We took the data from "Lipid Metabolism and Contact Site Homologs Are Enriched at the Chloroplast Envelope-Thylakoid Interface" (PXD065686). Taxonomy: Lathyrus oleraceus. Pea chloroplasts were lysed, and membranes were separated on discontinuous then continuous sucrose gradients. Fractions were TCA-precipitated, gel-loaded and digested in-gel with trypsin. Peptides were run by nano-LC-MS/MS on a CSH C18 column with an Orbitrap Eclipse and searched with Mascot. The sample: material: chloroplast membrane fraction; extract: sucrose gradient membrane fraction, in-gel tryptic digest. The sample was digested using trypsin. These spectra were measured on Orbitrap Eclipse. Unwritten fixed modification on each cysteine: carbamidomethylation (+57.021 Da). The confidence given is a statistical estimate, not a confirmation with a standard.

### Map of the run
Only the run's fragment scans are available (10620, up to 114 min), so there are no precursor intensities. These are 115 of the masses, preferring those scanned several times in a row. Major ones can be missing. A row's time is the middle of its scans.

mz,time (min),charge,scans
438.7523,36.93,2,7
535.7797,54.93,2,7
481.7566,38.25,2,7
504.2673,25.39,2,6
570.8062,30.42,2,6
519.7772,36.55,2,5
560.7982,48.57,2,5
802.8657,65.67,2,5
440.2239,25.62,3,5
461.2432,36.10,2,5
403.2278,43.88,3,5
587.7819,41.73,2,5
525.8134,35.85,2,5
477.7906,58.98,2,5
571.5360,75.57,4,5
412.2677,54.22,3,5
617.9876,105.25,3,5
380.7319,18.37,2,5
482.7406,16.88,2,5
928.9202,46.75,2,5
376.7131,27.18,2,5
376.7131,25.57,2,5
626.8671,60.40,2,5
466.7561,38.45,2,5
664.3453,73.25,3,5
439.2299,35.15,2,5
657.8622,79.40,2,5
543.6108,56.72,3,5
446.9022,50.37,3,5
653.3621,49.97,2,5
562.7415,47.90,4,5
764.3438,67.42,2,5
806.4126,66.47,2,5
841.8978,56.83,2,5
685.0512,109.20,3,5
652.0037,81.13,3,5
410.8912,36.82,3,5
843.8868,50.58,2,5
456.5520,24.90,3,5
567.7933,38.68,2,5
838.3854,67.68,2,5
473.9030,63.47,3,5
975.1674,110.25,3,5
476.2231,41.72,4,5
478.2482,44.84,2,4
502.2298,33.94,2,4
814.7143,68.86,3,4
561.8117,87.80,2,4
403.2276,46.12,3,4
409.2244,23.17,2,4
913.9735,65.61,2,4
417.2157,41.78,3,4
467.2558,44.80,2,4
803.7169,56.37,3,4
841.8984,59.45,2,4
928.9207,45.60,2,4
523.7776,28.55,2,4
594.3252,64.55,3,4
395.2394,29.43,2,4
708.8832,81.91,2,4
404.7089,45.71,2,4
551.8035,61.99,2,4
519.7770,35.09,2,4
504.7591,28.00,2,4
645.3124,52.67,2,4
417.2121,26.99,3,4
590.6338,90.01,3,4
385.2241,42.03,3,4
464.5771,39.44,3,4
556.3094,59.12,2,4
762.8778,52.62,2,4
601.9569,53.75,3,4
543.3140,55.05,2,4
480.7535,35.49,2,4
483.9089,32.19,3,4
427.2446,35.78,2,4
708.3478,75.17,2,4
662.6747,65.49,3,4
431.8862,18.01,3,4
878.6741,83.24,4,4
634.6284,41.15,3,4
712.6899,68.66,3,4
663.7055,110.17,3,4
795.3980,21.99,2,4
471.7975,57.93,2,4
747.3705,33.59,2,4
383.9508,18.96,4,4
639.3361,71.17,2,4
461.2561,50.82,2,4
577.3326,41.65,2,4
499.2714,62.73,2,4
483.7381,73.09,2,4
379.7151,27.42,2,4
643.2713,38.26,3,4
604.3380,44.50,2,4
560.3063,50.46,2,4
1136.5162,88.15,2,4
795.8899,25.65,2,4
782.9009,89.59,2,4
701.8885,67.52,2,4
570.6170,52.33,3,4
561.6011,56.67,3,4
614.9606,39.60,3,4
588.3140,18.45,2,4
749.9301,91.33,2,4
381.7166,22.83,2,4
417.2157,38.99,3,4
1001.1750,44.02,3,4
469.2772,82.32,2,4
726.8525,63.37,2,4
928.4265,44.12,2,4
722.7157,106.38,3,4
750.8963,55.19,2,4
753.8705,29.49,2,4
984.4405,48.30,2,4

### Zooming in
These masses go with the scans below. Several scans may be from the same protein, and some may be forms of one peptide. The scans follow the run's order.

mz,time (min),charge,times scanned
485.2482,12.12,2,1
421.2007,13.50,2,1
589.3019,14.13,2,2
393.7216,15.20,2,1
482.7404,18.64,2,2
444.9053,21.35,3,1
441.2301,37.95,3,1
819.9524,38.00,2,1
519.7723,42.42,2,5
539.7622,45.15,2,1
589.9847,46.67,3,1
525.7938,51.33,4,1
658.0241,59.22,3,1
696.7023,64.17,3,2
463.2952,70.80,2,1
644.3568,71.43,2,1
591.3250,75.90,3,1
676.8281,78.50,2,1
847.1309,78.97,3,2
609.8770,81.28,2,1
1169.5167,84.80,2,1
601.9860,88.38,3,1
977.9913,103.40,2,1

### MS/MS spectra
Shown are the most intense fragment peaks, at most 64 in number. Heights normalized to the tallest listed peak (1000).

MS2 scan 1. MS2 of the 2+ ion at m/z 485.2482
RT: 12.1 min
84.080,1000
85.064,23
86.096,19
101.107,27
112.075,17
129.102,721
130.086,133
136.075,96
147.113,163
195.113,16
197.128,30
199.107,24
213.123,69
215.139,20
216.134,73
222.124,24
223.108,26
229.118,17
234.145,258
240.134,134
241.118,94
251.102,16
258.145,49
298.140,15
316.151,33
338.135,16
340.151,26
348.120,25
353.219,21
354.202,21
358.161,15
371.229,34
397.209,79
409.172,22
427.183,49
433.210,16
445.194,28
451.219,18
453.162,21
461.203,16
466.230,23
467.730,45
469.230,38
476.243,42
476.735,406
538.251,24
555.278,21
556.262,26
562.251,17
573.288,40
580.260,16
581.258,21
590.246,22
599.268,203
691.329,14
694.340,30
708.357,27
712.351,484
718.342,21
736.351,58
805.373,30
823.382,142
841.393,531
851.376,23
Potential peptides:
* KEIDSYSK, high, 99%
Protein: Thylakoid lumenal 29 kDa protein (KIW84_022219, A0A9D4YA34)
Identified fragments: imm(K-NH3) = 84.080, imm(L/I) = 86.096, a1+ = 101.107, y1-H2O+ = 129.102, y1-NH3+ = 130.086, imm(Y) = 136.075, y1+ = 147.113, y2-H2O+ = 216.134, internal SY-CO = 223.108, internal ID = 229.118, y2+ = 234.145, b2-H2O+ = 240.134, b2-NH3+ = 241.118, internal SY = 251.102, b2+ = 258.145, internal IDS-H2O = 298.140, internal IDS = 316.151, internal SYS = 338.135, internal EID-H2O = 340.151, b3-H2O+ = 353.219, b3-NH3+ = 354.202, internal EID = 358.161, b3+ = 371.229, y3+ = 397.209, internal EIDS = 445.194, internal DSYS = 453.162, y4-H2O+ = 466.230, b4-NH3+ = 469.230, prec-H2O++ = 476.243, prec-NH3++ = 476.735, b5-H2O+ = 555.278, b5-NH3+ = 556.262, b5+ = 573.288, y5-H2O+ = 581.258, y5+ = 599.268, y6-H2O+ = 694.340, a6+ = 708.357, y6+ = 712.351, b6-H2O+ = 718.342, b6+ = 736.351, b7-H2O+ = 805.373, b7+ = 823.382, y7+ = 841.393

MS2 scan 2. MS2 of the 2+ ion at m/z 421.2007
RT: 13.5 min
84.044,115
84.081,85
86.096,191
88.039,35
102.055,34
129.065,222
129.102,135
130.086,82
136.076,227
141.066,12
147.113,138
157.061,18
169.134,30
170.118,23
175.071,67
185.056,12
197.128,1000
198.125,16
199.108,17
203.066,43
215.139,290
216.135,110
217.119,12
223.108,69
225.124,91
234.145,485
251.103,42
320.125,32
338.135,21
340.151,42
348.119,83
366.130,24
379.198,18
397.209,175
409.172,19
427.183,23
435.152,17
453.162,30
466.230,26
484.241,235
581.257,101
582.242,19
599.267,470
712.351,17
Compared with scan 1, the neutral mass is about 128.10 Da lighter. Shared peaks include that scan's y1+, y2+, y3+, y5+ and y6+.
Potential peptides:
* EIDSYSK, high, 99%
Protein: Thylakoid lumenal 29 kDa protein (KIW84_022219, A0A9D4YA34)
Identified fragments: imm(E-H2O) = 84.044, imm(K-NH3) = 84.081, imm(L/I) = 86.096, imm(D) = 88.039, a1+ = 102.055, y1-H2O+ = 129.102, y1-NH3+ = 130.086, imm(Y) = 136.076, y1+ = 147.113, internal DS-CO = 175.071, internal DS-H2O = 185.056, internal DS = 203.066, a2+ = 215.139, y2-H2O+ = 216.135, y2-NH3+ = 217.119, internal SY-CO = 223.108, b2-H2O+ = 225.124, y2+ = 234.145, internal SY = 251.103, internal SYS-H2O = 320.125, internal SYS = 338.135, b3-H2O+ = 340.151, internal DSY-H2O = 348.119, internal DSY = 366.130, y3-H2O+ = 379.198, y3+ = 397.209, b4-H2O+ = 427.183, internal DSYS = 453.162, y4-H2O+ = 466.230, y4+ = 484.241, y5-H2O+ = 581.257, y5-NH3+ = 582.242, y5+ = 599.267, y6+ = 712.351

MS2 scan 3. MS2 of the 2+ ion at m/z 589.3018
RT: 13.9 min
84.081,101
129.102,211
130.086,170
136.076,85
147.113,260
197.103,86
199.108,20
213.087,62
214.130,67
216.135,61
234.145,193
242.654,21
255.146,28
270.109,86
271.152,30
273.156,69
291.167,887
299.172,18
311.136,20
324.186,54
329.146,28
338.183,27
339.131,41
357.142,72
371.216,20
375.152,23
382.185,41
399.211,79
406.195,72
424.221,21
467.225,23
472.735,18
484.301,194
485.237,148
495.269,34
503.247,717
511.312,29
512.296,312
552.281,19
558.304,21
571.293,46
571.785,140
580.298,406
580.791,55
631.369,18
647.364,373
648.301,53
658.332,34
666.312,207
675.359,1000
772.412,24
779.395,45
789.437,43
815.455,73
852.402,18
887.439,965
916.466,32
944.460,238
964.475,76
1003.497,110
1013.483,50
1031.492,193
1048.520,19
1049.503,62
Potential peptides:
* GRGQIYPDGSK, high, 99%
Protein: Cytochrome f (petA, P00155)
Identified fragments: imm(K-NH3) = 84.081, y1-H2O+ = 129.102, y1-NH3+ = 130.086, imm(Y) = 136.076, y1+ = 147.113, b2-NH3+ = 197.103, internal PD = 213.087, b2+ = 214.130, y2-H2O+ = 216.135, y2+ = 234.145, internal PDG = 270.109, b3+ = 271.152, y3-H2O+ = 273.156, y3+ = 291.167, internal GQI = 299.172, b6++ = 338.183, internal PDGS = 357.142, a4+ = 371.216, b4-NH3+ = 382.185, b4+ = 399.211, y4+ = 406.195, b9++ = 472.735, a5+ = 484.301, y5-H2O+ = 485.237, b5-NH3+ = 495.269, y5+ = 503.247, b5+ = 512.296, y10-NH3++ = 552.281, prec-H2O++ = 580.298, prec-NH3++ = 580.791, a6+ = 647.364, y6-H2O+ = 648.301, b6-NH3+ = 658.332, y6+ = 666.312, b6+ = 675.359, b7+ = 772.412, y7+ = 779.395, b8+ = 887.439, a9+ = 916.466, b9+ = 944.460, y9+ = 964.475, a10+ = 1003.497, b10-H2O+ = 1013.483, b10+ = 1031.492

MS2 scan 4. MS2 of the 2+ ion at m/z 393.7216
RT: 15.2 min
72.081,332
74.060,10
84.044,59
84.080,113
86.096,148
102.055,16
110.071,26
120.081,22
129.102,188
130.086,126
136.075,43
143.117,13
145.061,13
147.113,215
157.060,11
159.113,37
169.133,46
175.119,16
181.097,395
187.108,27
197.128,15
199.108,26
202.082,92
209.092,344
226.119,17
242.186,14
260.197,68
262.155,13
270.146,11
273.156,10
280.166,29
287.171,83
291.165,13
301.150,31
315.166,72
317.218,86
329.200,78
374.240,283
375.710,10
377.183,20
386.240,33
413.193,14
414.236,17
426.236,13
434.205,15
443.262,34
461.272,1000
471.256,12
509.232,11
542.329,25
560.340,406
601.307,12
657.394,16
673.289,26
Potential peptides:
* EPVSGGLK, high, 99%
Protein: Uncharacterized protein (KIW84_066423, A0A9D5AB61)
Identified fragments: imm(V) = 72.081, imm(E-H2O) = 84.044, imm(K-NH3) = 84.080, imm(L/I) = 86.096, a1+ = 102.055, y1-H2O+ = 129.102, y1-NH3+ = 130.086, internal SG = 145.061, y1+ = 147.113, internal VS-CO = 159.113, internal PV-CO = 169.133, internal VS = 187.108, internal PV = 197.128, a2+ = 199.108, internal SGG = 202.082, b2-H2O+ = 209.092, y2-H2O+ = 242.186, y2+ = 260.197, internal VSGG = 301.150, internal SGGL = 315.166, y3+ = 317.218, y7++ = 329.200, y4+ = 374.240, y5-H2O+ = 443.262, y5+ = 461.272, b6-H2O+ = 509.232, y6-H2O+ = 542.329, y6+ = 560.340, y7+ = 657.394

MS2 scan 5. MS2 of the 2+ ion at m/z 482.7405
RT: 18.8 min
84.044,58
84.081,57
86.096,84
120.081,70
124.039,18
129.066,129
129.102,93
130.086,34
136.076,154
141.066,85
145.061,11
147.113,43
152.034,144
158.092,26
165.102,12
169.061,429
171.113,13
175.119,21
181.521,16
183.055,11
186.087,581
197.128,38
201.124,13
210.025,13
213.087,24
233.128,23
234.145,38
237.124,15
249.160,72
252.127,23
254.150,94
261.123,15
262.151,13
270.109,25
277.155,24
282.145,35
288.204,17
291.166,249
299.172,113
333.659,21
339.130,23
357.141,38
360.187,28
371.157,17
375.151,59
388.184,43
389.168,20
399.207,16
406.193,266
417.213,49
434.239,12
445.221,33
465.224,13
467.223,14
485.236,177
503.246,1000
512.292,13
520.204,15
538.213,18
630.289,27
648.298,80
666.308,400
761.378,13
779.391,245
Compared with scan 3, the neutral mass is about 213.12 Da lighter. The peaks in common include scan 3's y1+, y2+, y3+, y4+, y5+, y6+ and y7+. Moved by the same mass: scan 3's b4+ to 186.087 (b2+ here), b5+ to 299.172 (b3+ here).
Potential peptides:
* GQIYPDGSK, high, 99%
Protein: Cytochrome f (petA, P00155)
Identified fragments: imm(Q-NH3) = 84.044, imm(K-NH3) = 84.081, imm(L/I) = 86.096, y1-H2O+ = 129.102, y1-NH3+ = 130.086, imm(Y) = 136.076, internal GS = 145.061, y1+ = 147.113, a2+ = 158.092, b2-NH3+ = 169.061, b2+ = 186.087, internal PD = 213.087, internal YP-CO = 233.128, y2+ = 234.145, internal IY-CO = 249.160, y5++ = 252.127, internal YP = 261.123, internal PDG = 270.109, internal IY = 277.155, b3-NH3+ = 282.145, y3+ = 291.166, b3+ = 299.172, y6++ = 333.659, internal PDGS = 357.141, y4-H2O+ = 388.184, y4-NH3+ = 389.168, y4+ = 406.193, y8-H2O++ = 445.221, y5-H2O+ = 485.236, y5+ = 503.246, y6-H2O+ = 648.298, y6+ = 666.308, y7-H2O+ = 761.378, y7+ = 779.391

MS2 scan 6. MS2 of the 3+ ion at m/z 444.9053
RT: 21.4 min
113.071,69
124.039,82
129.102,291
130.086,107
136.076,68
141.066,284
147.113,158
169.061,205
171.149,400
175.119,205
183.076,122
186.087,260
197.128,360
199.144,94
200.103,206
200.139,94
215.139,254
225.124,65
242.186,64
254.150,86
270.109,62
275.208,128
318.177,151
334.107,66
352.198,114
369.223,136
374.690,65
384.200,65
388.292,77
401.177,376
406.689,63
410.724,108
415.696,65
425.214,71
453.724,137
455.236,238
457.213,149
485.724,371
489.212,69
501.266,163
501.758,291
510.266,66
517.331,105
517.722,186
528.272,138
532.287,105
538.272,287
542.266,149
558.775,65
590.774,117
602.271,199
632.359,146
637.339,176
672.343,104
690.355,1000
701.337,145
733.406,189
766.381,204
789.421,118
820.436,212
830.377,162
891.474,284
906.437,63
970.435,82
Potential peptides:
* ELAQASTDELKK, high, 99%
Protein: Protoporphyrinogen oxidase (KIW84_035326, A0A9D4Y5T2)
Identified fragments: y1-H2O+ = 129.102, y1-NH3+ = 130.086, y1+ = 147.113, a2+ = 215.139, b2-H2O+ = 225.124, y2+ = 275.208, y3+ = 388.292, y7++ = 410.724, y9-H2O++ = 501.266, y9-NH3++ = 501.758, y9++ = 510.266, y4+ = 517.331, y5+ = 632.359, b7+ = 701.337, y6+ = 733.406, y7+ = 820.436, y8+ = 891.474

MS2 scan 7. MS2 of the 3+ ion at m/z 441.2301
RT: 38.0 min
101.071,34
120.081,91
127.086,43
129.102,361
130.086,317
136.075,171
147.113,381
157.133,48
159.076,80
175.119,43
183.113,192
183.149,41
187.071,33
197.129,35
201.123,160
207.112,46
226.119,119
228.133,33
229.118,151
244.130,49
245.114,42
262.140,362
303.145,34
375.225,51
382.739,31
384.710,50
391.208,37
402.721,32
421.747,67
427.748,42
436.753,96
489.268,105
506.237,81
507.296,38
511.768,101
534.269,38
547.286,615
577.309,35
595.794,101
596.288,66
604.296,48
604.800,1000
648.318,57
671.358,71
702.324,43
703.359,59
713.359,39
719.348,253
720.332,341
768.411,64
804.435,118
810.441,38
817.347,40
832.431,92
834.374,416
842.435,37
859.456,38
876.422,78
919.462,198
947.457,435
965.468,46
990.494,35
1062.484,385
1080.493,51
Potential peptides:
* LDAYRVDNLDK, high, 99%
Protein: Translocase of chloroplast 34 (TOC34, Q41009)
Identified fragments: y1-H2O+ = 129.102, y1-NH3+ = 130.086, imm(Y) = 136.075, y1+ = 147.113, internal DA-CO = 159.076, internal DA = 187.071, a2+ = 201.123, internal NL = 228.133, b2+ = 229.118, y2-H2O+ = 244.130, y2-NH3+ = 245.114, y2+ = 262.140, y3+ = 375.225, internal AYR = 391.208, y4+ = 489.268, internal DAYR = 506.237, y8++ = 511.768, internal YRVD = 534.269, y9++ = 547.286, y10-H2O++ = 595.794, y10-NH3++ = 596.288, y5+ = 604.296, y10++ = 604.800, y6+ = 703.359, y7-NH3+ = 842.435, y7+ = 859.456, a8+ = 919.462, b8+ = 947.457

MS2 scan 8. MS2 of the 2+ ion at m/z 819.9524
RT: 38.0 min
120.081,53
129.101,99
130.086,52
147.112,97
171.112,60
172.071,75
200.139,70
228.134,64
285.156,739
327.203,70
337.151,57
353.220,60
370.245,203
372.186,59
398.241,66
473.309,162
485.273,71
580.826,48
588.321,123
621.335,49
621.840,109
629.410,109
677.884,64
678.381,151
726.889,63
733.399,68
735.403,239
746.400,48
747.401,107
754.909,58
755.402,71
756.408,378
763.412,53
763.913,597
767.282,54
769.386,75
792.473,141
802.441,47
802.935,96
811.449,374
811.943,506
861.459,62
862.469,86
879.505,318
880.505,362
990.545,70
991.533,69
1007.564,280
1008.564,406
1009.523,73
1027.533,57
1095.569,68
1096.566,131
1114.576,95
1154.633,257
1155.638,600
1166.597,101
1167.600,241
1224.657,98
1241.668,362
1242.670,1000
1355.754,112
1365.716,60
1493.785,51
Potential peptides:
* IGNLSFQSYRPTKK, high, 99%
Protein: Cytochrome f (petA, P00155)
Identified fragments: imm(F) = 120.081, y1-H2O+ = 129.101, y1-NH3+ = 130.086, y1+ = 147.112, b2+ = 171.112, b3+ = 285.156, internal PTK = 327.203, a4+ = 370.245, internal GNLS = 372.186, b4+ = 398.241, y4+ = 473.309, b5+ = 485.273, y10++ = 621.335, y5+ = 629.410, y11++ = 677.884, y13++ = 763.412, y6+ = 792.473, y7+ = 879.505, y8-NH3+ = 990.545, y8+ = 1007.564, y9+ = 1154.633, b10+ = 1166.597, y10+ = 1241.668

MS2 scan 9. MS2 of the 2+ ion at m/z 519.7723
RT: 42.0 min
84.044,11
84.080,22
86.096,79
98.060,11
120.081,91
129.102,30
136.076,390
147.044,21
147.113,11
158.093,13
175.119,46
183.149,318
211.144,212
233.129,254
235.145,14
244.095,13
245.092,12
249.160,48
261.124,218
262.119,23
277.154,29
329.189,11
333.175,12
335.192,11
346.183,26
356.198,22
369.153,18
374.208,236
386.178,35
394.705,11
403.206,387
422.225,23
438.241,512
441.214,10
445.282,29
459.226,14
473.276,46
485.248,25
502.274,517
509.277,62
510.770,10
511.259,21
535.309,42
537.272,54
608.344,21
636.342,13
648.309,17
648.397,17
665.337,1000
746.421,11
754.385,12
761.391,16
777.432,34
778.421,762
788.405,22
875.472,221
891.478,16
Potential peptides:
* YPLYVGGNR, high, 99%
Protein: Cytochrome f (petA, P00155)
Identified fragments: imm(L/I) = 86.096, imm(Y) = 136.076, y1-NH3+ = 158.093, y1+ = 175.119, internal PL-CO = 183.149, internal PL = 211.144, a2+ = 233.129, internal LY-CO = 249.160, b2+ = 261.124, internal LY = 277.154, y6++ = 333.175, y3+ = 346.183, b3-H2O+ = 356.198, b3+ = 374.208, y4-NH3+ = 386.178, y4+ = 403.206, y8++ = 438.241, internal PLYV = 473.276, y5-NH3+ = 485.248, y5+ = 502.274, a4+ = 509.277, prec-H2O++ = 510.770, prec-NH3++ = 511.259, b4+ = 537.272, a5+ = 608.344, b5+ = 636.342, y6-NH3+ = 648.309, y6+ = 665.337, y7-NH3+ = 761.391, y7+ = 778.421, y8+ = 875.472

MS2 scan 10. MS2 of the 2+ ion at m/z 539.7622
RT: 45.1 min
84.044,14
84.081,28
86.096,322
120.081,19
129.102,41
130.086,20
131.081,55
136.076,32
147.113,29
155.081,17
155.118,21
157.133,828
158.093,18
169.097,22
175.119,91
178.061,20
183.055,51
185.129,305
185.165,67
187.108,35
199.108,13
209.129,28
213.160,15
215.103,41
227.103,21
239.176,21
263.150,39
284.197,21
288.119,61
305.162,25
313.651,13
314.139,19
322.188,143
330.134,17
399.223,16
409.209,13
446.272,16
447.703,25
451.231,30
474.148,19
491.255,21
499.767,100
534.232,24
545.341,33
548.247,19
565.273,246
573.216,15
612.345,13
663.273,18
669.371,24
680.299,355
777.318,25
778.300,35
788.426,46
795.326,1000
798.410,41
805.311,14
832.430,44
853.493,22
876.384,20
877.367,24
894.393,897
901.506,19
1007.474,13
Potential peptides:
* ALVDDNEFR, high, 99%
Protein: L-ascorbate peroxidase (KIW84_073920, A0A9D4ZZP7)
Identified fragments: imm(E-H2O) = 84.044, imm(L/I) = 86.096, imm(F) = 120.081, a2+ = 157.133, y1-NH3+ = 158.093, y1+ = 175.119, b2+ = 185.129, internal LV-CO = 185.165, internal VD-CO = 187.108, internal LV = 213.160, internal VD = 215.103, b3+ = 284.197, y2-NH3+ = 305.162, y2+ = 322.188, b4+ = 399.223, y7++ = 447.703, y3+ = 451.231, internal DDNE = 474.148, y4-NH3+ = 548.247, y4+ = 565.273, y5-NH3+ = 663.273, y5+ = 680.299, y6-H2O+ = 777.318, y6-NH3+ = 778.300, y6+ = 795.326, y7-H2O+ = 876.384, y7-NH3+ = 877.367, y7+ = 894.393, y8+ = 1007.474

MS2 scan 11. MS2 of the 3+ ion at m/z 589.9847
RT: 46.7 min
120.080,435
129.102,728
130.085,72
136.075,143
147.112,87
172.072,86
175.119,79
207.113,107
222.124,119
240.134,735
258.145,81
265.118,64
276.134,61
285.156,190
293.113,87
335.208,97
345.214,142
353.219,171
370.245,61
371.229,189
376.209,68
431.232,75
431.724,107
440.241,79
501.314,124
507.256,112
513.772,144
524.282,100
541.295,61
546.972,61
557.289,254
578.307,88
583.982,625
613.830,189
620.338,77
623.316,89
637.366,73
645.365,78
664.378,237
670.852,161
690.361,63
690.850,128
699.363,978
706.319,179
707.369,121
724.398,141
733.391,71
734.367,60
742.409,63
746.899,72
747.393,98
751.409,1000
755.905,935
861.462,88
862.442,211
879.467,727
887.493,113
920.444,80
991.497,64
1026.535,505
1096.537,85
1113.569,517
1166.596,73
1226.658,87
Potential peptides:
* EKIGNLSFQSYRPTK, high, 99%
Protein: Cytochrome f (petA, P00155)
Identified fragments: imm(F) = 120.080, y1-H2O+ = 129.102, y1-NH3+ = 130.085, imm(Y) = 136.075, y1+ = 147.112, internal GN = 172.072, b2-H2O+ = 240.134, b2+ = 258.145, internal FQ = 276.134, internal IGN = 285.156, y3+ = 345.214, b3-H2O+ = 353.219, b3+ = 371.229, y6++ = 376.209, y7-H2O++ = 431.232, y7-NH3++ = 431.724, y7++ = 440.241, y4+ = 501.314, y8++ = 513.772, b5-H2O+ = 524.282, y14+++ = 546.972, y9++ = 557.289, prec-H2O+++ = 583.982, y10++ = 613.830, b6-H2O+ = 637.366, y5+ = 664.378, y11++ = 670.852, y12-H2O++ = 690.361, y12-NH3++ = 690.850, y12++ = 699.363, b7-H2O+ = 724.398, b7+ = 742.409, y13-H2O++ = 746.899, y13-NH3++ = 747.393, y6+ = 751.409, y13++ = 755.905, y7-H2O+ = 861.462, y7-NH3+ = 862.442, y7+ = 879.467, y8+ = 1026.535, y9-NH3+ = 1096.537, y9+ = 1113.569, y10+ = 1226.658

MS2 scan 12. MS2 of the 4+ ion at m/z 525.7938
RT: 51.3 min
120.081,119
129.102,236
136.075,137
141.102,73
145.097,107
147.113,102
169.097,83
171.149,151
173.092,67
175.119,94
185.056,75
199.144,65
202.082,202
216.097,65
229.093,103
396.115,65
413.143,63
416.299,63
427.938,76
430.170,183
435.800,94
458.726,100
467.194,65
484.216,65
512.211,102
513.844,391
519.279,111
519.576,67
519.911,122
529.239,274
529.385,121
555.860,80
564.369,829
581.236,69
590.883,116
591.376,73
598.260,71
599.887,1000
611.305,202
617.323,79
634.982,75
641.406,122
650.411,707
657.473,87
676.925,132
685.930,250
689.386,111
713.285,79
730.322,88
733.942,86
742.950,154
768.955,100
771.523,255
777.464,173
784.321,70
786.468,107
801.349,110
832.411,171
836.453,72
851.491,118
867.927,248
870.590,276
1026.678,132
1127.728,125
Potential peptides:
* SNNNVSNATATGVVNKIIRK, high, 99%
Protein: a variant or close relative of Cytochrome f (petA, P00155)
Identified fragments: y1-H2O+ = 129.102, internal AT-CO = 145.097, y1+ = 147.113, internal VV-CO = 171.149, internal AT = 173.092, b2-NH3+ = 185.056, internal VV = 199.144, b2+ = 202.082, internal NN = 229.093, b4-NH3+ = 413.143, y3+ = 416.299, b4+ = 430.170, y7++ = 435.800, b5-NH3+ = 512.211, y9++ = 513.844, b5+ = 529.239, y4+ = 529.385, y10-NH3++ = 555.860, y10++ = 564.369, y11-H2O++ = 590.883, y11-NH3++ = 591.376, b6-H2O+ = 598.260, y11++ = 599.887, y12-H2O++ = 641.406, y12++ = 650.411, y5+ = 657.473, y13-H2O++ = 676.925, y13++ = 685.930, b7-NH3+ = 713.285, y14-H2O++ = 733.942, y14++ = 742.950, y6+ = 771.523, y15-H2O++ = 777.464, b8-NH3+ = 784.321, y15++ = 786.468, b8+ = 801.349, y7+ = 870.590, y9+ = 1026.678, y10+ = 1127.728

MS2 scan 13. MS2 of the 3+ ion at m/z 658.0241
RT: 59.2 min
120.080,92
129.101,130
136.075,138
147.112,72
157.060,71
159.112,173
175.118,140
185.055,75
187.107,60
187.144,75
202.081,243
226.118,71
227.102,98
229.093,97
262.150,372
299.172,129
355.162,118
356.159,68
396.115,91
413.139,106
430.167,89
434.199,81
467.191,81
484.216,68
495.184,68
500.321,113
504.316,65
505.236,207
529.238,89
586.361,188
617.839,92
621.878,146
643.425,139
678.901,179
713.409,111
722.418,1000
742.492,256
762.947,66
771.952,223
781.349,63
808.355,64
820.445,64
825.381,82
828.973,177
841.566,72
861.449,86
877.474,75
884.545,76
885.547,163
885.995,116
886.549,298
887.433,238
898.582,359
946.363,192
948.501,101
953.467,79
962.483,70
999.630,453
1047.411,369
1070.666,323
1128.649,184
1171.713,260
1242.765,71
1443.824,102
Relative to scan 12, the neutral mass is about 128.10 Da lighter. Shared peaks include scan 12's b2+, b4+ and b5+. Moved by the same mass, divided by the ion's charge: that scan's y6+ to 643.425 (y5+ here), y7+ to 742.492 (y6+ here), y9+ to 898.582 (y8+ here), y10+ to 999.630 (y9+ here), y10++ to 500.321 (y9++ here).
Potential peptides:
* SNNNVSNATATGVVNKIIR, high, 99%
Protein: a variant or close relative of Cytochrome f (petA, P00155)
Identified fragments: internal VS-CO = 159.112, y1+ = 175.118, b2-NH3+ = 185.055, internal VS = 187.107, b2+ = 202.081, internal NN = 229.093, b4-NH3+ = 413.139, b4+ = 430.167, y9++ = 500.321, b5+ = 529.238, y11++ = 586.361, y12++ = 621.878, y5+ = 643.425, y13++ = 678.901, y14-H2O++ = 713.409, y14++ = 722.418, y6+ = 742.492, y15-H2O++ = 762.947, y15++ = 771.952, y16++ = 828.973, y7+ = 841.566, y17-NH3++ = 877.474, y17++ = 885.995, y8+ = 898.582, y9+ = 999.630, y10+ = 1070.666, y11+ = 1171.713, y14+ = 1443.824

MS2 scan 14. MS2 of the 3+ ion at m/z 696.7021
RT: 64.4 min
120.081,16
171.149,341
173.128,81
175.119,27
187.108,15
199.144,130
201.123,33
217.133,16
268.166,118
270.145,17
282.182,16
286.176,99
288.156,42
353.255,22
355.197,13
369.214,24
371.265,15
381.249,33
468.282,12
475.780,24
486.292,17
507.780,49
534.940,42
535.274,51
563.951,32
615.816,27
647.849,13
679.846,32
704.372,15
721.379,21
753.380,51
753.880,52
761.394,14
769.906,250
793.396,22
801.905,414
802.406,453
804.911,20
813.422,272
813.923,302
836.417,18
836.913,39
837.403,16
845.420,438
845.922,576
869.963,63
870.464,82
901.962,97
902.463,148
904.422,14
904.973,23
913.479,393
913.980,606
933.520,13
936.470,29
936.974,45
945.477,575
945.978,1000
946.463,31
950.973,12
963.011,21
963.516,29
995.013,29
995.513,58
Potential peptides:
* VVSISPFQSEGPRPVM(ox)VSR, high, 99%
Protein: Translocase of chloroplast 34 (TOC34, Q41009)
Identified fragments: imm(F) = 120.081, a2+ = 171.149, internal SI-CO = 173.128, y1+ = 175.119, internal VS = 187.108, b2+ = 199.144, internal SI = 201.123, b3-H2O+ = 268.166, internal SIS-H2O = 270.145, b3+ = 286.176, internal SIS = 288.156, b4-H2O+ = 381.249, b5-H2O+ = 468.282, y9-CH4SO++ = 475.780, b5+ = 486.292, y9++ = 507.780, y11++ = 615.816, y12-CH4SO++ = 647.849, y12++ = 679.846, y6+ = 704.372, y13-CH4SO++ = 721.379, y13++ = 753.380, y13++ iso1 = 753.880, y14-CH4SO++ = 769.906, y14-NH3++ = 793.396, y14++ = 801.905, y14++ iso1 = 802.406, y15-CH4SO++ = 813.422, y15-CH4SO++ iso1 = 813.923, y15-H2O++ = 836.417, y15-NH3++ = 836.913, y15++ = 845.420, y15++ iso1 = 845.922, y16-CH4SO++ = 869.963, y16-CH4SO++ iso1 = 870.464, y16++ = 901.962, y16++ iso1 = 902.463, b17-H2O++ = 904.973, y17-CH4SO++ = 913.479, b17++ = 913.980, y17-H2O++ = 936.470, y17-NH3++ = 936.974, y17++ = 945.477, y17++ iso1 = 945.978, y18-CH4SO++ = 963.011, y18-CH4SO++ iso1 = 963.516, y18++ = 995.013, y18++ iso1 = 995.513

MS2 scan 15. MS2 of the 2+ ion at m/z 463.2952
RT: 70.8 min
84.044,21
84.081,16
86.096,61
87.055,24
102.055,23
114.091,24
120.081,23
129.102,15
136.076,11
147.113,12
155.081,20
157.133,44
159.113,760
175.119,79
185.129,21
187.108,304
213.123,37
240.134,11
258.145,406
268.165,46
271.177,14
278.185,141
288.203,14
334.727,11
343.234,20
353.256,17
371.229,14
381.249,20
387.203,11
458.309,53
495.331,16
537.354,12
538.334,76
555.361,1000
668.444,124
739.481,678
Potential peptides:
* SVALPGLLR, high, 99%
Protein: Uncharacterized protein (KIW84_032378, A0A9D5AWI5)
Identified fragments: imm(L/I) = 86.096, internal PG = 155.081, internal AL-CO = 157.133, a2+ = 159.113, y1+ = 175.119, internal AL = 185.129, b2+ = 187.108, b3-H2O+ = 240.134, b3+ = 258.145, internal LPG = 268.165, y2-NH3+ = 271.177, y5++ = 278.185, y2+ = 288.203, y6++ = 334.727, a4+ = 343.234, b4+ = 371.229, internal VALP = 381.249, y4+ = 458.309, y5-NH3+ = 538.334, y5+ = 555.361, y6+ = 668.444, y7+ = 739.481

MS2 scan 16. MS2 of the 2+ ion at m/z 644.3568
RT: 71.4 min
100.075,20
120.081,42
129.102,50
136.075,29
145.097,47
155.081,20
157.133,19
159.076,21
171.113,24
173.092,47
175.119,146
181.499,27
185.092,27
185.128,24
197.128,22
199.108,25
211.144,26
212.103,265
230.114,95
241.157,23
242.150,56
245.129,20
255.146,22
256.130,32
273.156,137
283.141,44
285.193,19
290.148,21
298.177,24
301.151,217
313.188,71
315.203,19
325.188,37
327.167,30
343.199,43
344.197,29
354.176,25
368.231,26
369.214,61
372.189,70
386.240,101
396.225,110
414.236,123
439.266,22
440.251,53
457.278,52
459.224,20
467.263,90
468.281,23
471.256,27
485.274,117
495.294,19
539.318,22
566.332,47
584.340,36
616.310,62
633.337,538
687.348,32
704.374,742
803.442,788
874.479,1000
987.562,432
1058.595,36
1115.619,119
Potential peptides:
* ATGALAVAPFVDR, high, 99%
Protein: Gag-Pol polyprotein/retrotransposon (KIW84_056252, A0A9D4X0Q8)
Identified fragments: imm(F) = 120.081, a2+ = 145.097, b2-H2O+ = 155.081, internal AL-CO = 157.133, internal TG = 159.076, internal AV = 171.113, b2+ = 173.092, y1+ = 175.119, internal AL = 185.128, b3-H2O+ = 212.103, b3+ = 230.114, internal GAL = 242.150, internal PF = 245.129, a4+ = 273.156, b4-H2O+ = 283.141, y2+ = 290.148, b4+ = 301.151, internal GALA = 313.188, internal TGAL = 343.199, internal PFV = 344.197, y3-NH3+ = 372.189, a5+ = 386.240, b5-H2O+ = 396.225, b5+ = 414.236, a6+ = 457.278, internal PFVD = 459.224, b6-H2O+ = 467.263, b6+ = 485.274, b7-H2O+ = 566.332, b7+ = 584.340, y5-NH3+ = 616.310, y5+ = 633.337, y6-NH3+ = 687.348, y6+ = 704.374, y7+ = 803.442, y8+ = 874.479, y9+ = 987.562, y10+ = 1058.595, y11+ = 1115.619

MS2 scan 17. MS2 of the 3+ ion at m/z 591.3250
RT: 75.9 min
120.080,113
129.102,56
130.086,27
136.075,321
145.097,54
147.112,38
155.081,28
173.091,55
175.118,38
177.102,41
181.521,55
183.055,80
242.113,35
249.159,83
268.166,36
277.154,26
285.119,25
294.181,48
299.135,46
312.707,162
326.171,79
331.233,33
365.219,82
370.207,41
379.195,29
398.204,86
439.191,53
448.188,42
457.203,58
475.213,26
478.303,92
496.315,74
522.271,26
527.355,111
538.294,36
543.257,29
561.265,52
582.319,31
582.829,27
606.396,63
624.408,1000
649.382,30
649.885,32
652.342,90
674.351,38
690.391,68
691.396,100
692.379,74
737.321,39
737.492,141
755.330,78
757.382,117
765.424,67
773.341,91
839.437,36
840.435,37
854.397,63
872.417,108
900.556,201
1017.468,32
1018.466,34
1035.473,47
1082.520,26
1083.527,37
Potential peptides:
* ATSGSAPGSGVYLPPVALK, high, 99%
Protein: Uncharacterized protein (KIW84_066423, A0A9D5AB61)
Identified fragments: y1-H2O+ = 129.102, y1-NH3+ = 130.086, imm(Y) = 136.075, a2+ = 145.097, y1+ = 147.112, b2-H2O+ = 155.081, b2+ = 173.091, b3-H2O+ = 242.113, internal YL-CO = 249.159, internal PVA = 268.166, internal YL = 277.154, internal PPV = 294.181, b4-H2O+ = 299.135, y6++ = 312.707, y3+ = 331.233, internal PPVA = 365.219, internal PGSGV = 398.204, b6-H2O+ = 457.203, b6+ = 475.213, internal PPVAL = 478.303, y5+ = 527.355, internal PGSGVY = 561.265, y6+ = 624.408, y13++ = 649.382, y13++ iso1 = 649.885, y7+ = 737.492, b10-H2O+ = 755.330, b10+ = 773.341, b11-H2O+ = 854.397, b11+ = 872.417, y8+ = 900.556, b12-H2O+ = 1017.468, b12-H2O+ iso1 = 1018.466, b12+ = 1035.473

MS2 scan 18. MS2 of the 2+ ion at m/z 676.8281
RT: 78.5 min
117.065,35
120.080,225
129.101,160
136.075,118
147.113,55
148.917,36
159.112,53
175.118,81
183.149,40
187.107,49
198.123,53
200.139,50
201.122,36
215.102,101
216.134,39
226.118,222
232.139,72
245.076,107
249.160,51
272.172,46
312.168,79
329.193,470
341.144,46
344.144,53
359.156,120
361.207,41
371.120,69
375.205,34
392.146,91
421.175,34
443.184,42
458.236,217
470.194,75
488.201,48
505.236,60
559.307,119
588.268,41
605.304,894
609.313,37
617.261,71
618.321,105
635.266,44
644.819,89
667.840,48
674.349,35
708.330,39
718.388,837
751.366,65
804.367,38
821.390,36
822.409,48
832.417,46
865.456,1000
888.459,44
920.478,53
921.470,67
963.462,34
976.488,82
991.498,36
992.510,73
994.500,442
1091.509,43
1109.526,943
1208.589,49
Potential peptides:
* GSVDEFIFEGPR, high, 99%
Protein: DUF7755 domain-containing protein (KIW84_071858, A0A9D4VLN9)
Identified fragments: a2+ = 117.065, imm(F) = 120.080, internal SV-CO = 159.112, y1+ = 175.118, internal SV = 187.107, internal VD = 215.102, a3+ = 216.134, b3-H2O+ = 226.118, internal DE = 245.076, y2+ = 272.172, y3-NH3+ = 312.168, y3+ = 329.193, b4-H2O+ = 341.144, internal VDE = 344.144, b4+ = 359.156, internal DEF = 392.146, y4+ = 458.236, b5+ = 488.201, y5+ = 605.304, b6-H2O+ = 617.261, b6+ = 635.266, y6+ = 718.388, y7+ = 865.456, y8-H2O+ = 976.488, y8+ = 994.500, y9-H2O+ = 1091.509, y9+ = 1109.526, y10+ = 1208.589

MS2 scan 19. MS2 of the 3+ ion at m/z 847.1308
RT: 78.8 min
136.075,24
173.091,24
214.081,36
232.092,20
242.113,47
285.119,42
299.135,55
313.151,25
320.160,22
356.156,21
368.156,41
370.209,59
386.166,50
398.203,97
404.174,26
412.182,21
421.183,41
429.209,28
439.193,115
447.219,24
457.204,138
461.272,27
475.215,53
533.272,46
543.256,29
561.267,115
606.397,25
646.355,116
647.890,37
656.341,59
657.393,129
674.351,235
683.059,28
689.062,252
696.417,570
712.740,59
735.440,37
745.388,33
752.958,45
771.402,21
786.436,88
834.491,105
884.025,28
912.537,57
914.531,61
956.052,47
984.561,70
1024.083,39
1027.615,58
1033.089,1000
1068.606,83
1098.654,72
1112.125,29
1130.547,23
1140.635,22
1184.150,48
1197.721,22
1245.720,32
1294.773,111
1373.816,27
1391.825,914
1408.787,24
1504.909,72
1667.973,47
Against scan 17, the neutral mass is about 767.42 Da heavier. The peaks in common include scan 17's b2+ and b6+. Moved by the same mass, divided by the ion's charge: that scan's y1+ to 914.531 (y9+ here), y3+ to 1098.654 (y11+ here), y5+ to 1294.773 (y13+ here), y6+ to 1391.825 (y14+ here), y6++ to 696.417 (y14++ here).
Potential peptides:
* ATSGSAPGSGVYLPPVALKEPVSGGLK, high, 99%
Protein: Uncharacterized protein (KIW84_066423, A0A9D5AB61)
Identified fragments: imm(Y) = 136.075, b2+ = 173.091, internal SGS-H2O = 214.081, internal SGS = 232.092, b3-H2O+ = 242.113, b4-H2O+ = 299.135, internal GSAP = 313.151, internal GVY = 320.160, b5-H2O+ = 386.166, internal PGSGV = 398.203, b5+ = 404.174, a6+ = 447.219, b6-H2O+ = 457.204, y5+ = 461.272, b6+ = 475.215, internal PGSGVY = 561.267, internal PPVALK = 606.397, y13++ = 647.890, y7+ = 657.393, y14++ = 696.417, y15++ = 752.958, y8+ = 786.436, y16++ = 834.491, y17++ = 884.025, y18++ = 912.537, y9+ = 914.531, y19++ = 956.052, y20++ = 984.561, y21-H2O++ = 1024.083, y10+ = 1027.615, y21++ = 1033.089, y22++ = 1068.606, y11+ = 1098.654, y23++ = 1112.125, b13-H2O+ = 1130.547, y24++ = 1140.635, y25++ = 1184.150, y12+ = 1197.721, y13+ = 1294.773, y14-H2O+ = 1373.816, y14+ = 1391.825, y15+ = 1504.909, y16+ = 1667.973

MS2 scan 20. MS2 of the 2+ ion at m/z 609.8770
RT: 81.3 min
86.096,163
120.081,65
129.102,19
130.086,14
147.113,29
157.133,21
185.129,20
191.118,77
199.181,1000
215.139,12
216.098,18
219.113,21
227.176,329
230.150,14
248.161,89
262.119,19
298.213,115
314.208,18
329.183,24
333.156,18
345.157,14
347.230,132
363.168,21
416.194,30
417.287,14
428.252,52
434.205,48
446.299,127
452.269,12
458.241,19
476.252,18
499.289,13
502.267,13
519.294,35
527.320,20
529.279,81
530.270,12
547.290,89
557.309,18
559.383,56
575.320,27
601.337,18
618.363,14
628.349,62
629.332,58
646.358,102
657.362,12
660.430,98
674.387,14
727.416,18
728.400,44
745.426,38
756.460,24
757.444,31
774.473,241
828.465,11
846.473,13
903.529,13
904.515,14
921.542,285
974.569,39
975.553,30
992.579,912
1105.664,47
Potential peptides:
* LIAFNTLVVTK, high, 99%
Protein: Protein TIC110, chloroplastic (TIC110, O24303)
Identified fragments: imm(L/I) = 86.096, imm(F) = 120.081, y1-H2O+ = 129.102, y1-NH3+ = 130.086, y1+ = 147.113, internal IA-CO = 157.133, internal IA = 185.129, internal AF-CO = 191.118, a2+ = 199.181, internal TL = 215.139, internal NT = 216.098, internal AF = 219.113, b2+ = 227.176, y2-H2O+ = 230.150, y2+ = 248.161, internal FN = 262.119, b3+ = 298.213, internal TLV = 314.208, internal NTL = 329.183, internal AFN = 333.156, internal FNT-H2O = 345.157, y3+ = 347.230, internal FNT = 363.168, internal NTLV = 428.252, internal AFNT = 434.205, y4+ = 446.299, y8-H2O++ = 452.269, internal FNTL = 476.252, y5+ = 559.383, y6+ = 660.430, y7-H2O+ = 756.460, y7-NH3+ = 757.444, y7+ = 774.473, y8-H2O+ = 903.529, y8-NH3+ = 904.515, y8+ = 921.542, y9-H2O+ = 974.569, y9-NH3+ = 975.553, y9+ = 992.579, y10+ = 1105.664

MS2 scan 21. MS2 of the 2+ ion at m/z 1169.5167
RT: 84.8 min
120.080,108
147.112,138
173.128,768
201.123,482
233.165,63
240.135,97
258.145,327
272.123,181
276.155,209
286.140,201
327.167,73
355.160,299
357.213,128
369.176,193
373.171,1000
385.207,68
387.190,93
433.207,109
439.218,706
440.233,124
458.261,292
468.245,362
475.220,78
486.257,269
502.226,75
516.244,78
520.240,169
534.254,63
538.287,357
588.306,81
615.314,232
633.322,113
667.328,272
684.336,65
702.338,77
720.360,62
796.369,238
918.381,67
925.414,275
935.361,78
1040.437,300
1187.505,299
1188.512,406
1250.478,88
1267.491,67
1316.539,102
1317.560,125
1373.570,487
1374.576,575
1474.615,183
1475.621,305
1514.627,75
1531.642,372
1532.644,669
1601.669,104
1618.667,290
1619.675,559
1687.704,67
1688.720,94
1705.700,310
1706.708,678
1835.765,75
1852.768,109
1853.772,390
Potential peptides:
* TVGDIFSSGTGEFDEEEVYEK, high, 99%
Protein: Protein TIC110, chloroplastic (TIC110, O24303)
Identified fragments: imm(F) = 120.080, y1+ = 147.112, a2+ = 173.128, b2+ = 201.123, b3-H2O+ = 240.135, b3+ = 258.145, internal VGD = 272.123, y2+ = 276.155, internal GDI = 286.140, b4-H2O+ = 355.160, b4+ = 373.171, internal VGDI = 385.207, internal GDIF = 433.207, y3+ = 439.218, a5+ = 458.261, b5-H2O+ = 468.245, b5+ = 486.257, y4+ = 538.287, b6-H2O+ = 615.314, b6+ = 633.322, y5+ = 667.328, b7-H2O+ = 702.338, b7+ = 720.360, y6+ = 796.369, y16-NH3++ = 918.381, y7+ = 925.414, y8+ = 1040.437, y9+ = 1187.505, y9+ iso1 = 1188.512, y10+ = 1316.539, y11+ = 1373.570, y11+ iso1 = 1374.576, y12+ = 1474.615, y12+ iso1 = 1475.621, y13+ = 1531.642, y13+ iso1 = 1532.644, y14+ = 1618.667, y14+ iso1 = 1619.675, y15-H2O+ = 1687.704, y15-H2O+ iso1 = 1688.720, y15+ = 1705.700, y16+ = 1852.768

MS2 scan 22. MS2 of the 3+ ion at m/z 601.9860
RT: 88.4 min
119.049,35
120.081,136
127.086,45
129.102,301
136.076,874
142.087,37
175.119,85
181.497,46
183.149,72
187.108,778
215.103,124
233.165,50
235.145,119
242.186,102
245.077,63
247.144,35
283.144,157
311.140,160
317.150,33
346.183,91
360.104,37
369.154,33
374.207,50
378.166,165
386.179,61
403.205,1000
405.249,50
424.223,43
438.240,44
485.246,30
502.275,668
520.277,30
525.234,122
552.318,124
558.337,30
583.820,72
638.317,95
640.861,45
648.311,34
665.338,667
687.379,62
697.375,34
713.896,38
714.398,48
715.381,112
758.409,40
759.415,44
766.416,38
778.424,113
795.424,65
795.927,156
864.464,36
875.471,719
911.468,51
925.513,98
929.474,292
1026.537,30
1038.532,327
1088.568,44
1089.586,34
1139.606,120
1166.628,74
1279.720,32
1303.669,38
Against scan 9, this peptide measures about 765.41 Da heavier. Recurring here: that scan's y1+, y3+, y4+, y5+, y6+, y7+, y8+ and y8++. Moved by the same mass: that scan's b2+ to 1026.537 (b8+ here), b3+ to 1139.606 (b9+ here).
Potential peptides:
* DVYFLKYPLYVGGNR, high, 99%
Protein: Cytochrome f (petA, P00155)
Identified fragments: imm(F) = 120.081, imm(Y) = 136.076, y1+ = 175.119, a2+ = 187.108, b2+ = 215.103, internal LK = 242.186, internal YF-CO = 283.144, internal YF = 311.140, y3+ = 346.183, internal YPL = 374.207, b3+ = 378.166, y4-NH3+ = 386.179, y4+ = 403.205, internal LKY = 405.249, internal YFL = 424.223, y8++ = 438.240, y5-NH3+ = 485.246, y5+ = 502.275, b4+ = 525.234, internal YFLK = 552.318, y10++ = 583.820, b5+ = 638.317, y6-NH3+ = 648.311, y6+ = 665.338, y12++ = 713.896, y12++ iso1 = 714.398, b13++ = 758.409, b6+ = 766.416, y7+ = 778.424, y13++ = 795.424, y8+ = 875.471, b7-H2O+ = 911.468, b7+ = 929.474, b8+ = 1026.537, y9+ = 1038.532, b9+ = 1139.606, y10+ = 1166.628, y11+ = 1279.720

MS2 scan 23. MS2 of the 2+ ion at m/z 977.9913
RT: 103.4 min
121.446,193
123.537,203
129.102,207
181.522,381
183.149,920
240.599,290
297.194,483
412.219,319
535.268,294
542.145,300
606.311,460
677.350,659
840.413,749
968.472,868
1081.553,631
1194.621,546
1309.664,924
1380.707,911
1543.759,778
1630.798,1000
Potential peptides:
* GGPISYADLIQYAAQ(deam)SATK, fairly high, 90%
Protein: Thylakoid lumenal 29 kDa protein (KIW84_022219, A0A9D4YA34)
Identified fragments: y1-H2O+ = 129.102, b5+ = 412.219, y5+ = 535.268, y6+ = 606.311, y7+ = 677.350, y8+ = 840.413, y9+ = 968.472, y10+ = 1081.553, y11+ = 1194.621, y12+ = 1309.664, y13+ = 1380.707, y14+ = 1543.759, y15+ = 1630.798

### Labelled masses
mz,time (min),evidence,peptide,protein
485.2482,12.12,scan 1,KEIDSYSK,Thylakoid lumenal 29 kDa protein (A0A9D4YA34)
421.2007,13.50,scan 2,EIDSYSK,Thylakoid lumenal 29 kDa protein (A0A9D4YA34)
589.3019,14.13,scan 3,GRGQIYPDGSK,petA
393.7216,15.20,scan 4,EPVSGGLK,Uncharacterized protein (A0A9D5AB61)
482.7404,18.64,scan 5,GQIYPDGSK,petA
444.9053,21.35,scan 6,ELAQASTDELKK,Protoporphyrinogen oxidase (A0A9D4Y5T2)
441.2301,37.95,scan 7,LDAYRVDNLDK,TOC34
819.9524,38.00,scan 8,IGNLSFQSYRPTKK,petA
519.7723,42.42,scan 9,YPLYVGGNR,petA
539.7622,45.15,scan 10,ALVDDNEFR,L-ascorbate peroxidase (A0A9D4ZZP7)
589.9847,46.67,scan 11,EKIGNLSFQSYRPTK,petA
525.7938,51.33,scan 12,SNNNVSNATATGVVNKIIRK,a variant or close relative of petA
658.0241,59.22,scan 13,SNNNVSNATATGVVNKIIR,a variant or close relative of petA
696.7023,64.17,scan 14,VVSISPFQSEGPRPVM(ox)VSR,TOC34
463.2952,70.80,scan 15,SVALPGLLR,Uncharacterized protein (A0A9D5AWI5)
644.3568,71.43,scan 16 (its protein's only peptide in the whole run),ATGALAVAPFVDR,Gag-Pol polyprotein/retrotransposon (A0A9D4X0Q8) (rests on one peptide)
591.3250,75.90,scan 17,ATSGSAPGSGVYLPPVALK,Uncharacterized protein (A0A9D5AB61)
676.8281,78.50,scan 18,GSVDEFIFEGPR,DUF7755 domain-containing protein (A0A9D4VLN9)
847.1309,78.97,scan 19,ATSGSAPGSGVYLPPVALKEPVSGGLK,Uncharacterized protein (A0A9D5AB61)
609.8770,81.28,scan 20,LIAFNTLVVTK,TIC110
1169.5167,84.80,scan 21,TVGDIFSSGTGEFDEEEVYEK,TIC110
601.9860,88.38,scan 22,DVYFLKYPLYVGGNR,petA
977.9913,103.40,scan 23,GGPISYADLIQYAAQ(deam)SATK,Thylakoid lumenal 29 kDa protein (A0A9D4YA34)

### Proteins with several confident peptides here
- Scans 1, 2 and 23: 3 peptides of Thylakoid lumenal 29 kDa protein (KIW84_022219, A0A9D4YA34). These scans cover residues 170-196 of its 353 residues.
- Scans 3, 5, 8, 9, 11, 12, 13 and 22: 8 peptides of Cytochrome f (petA, P00155) or of its close relatives.
- Scans 4, 17 and 19: 3 peptides of Uncharacterized protein (KIW84_066423, A0A9D5AB61). These scans cover residues 89-115 of its 191 residues.
- Scans 7 and 14: 2 peptides of Translocase of chloroplast 34 (TOC34, Q41009). These scans cover residues 64-82 and 129-139 of its 310 residues.
- Scans 20 and 21: 2 peptides of Protein TIC110, chloroplastic (TIC110, O24303). These scans cover residues 619-629 and 854-874 of its 996 residues.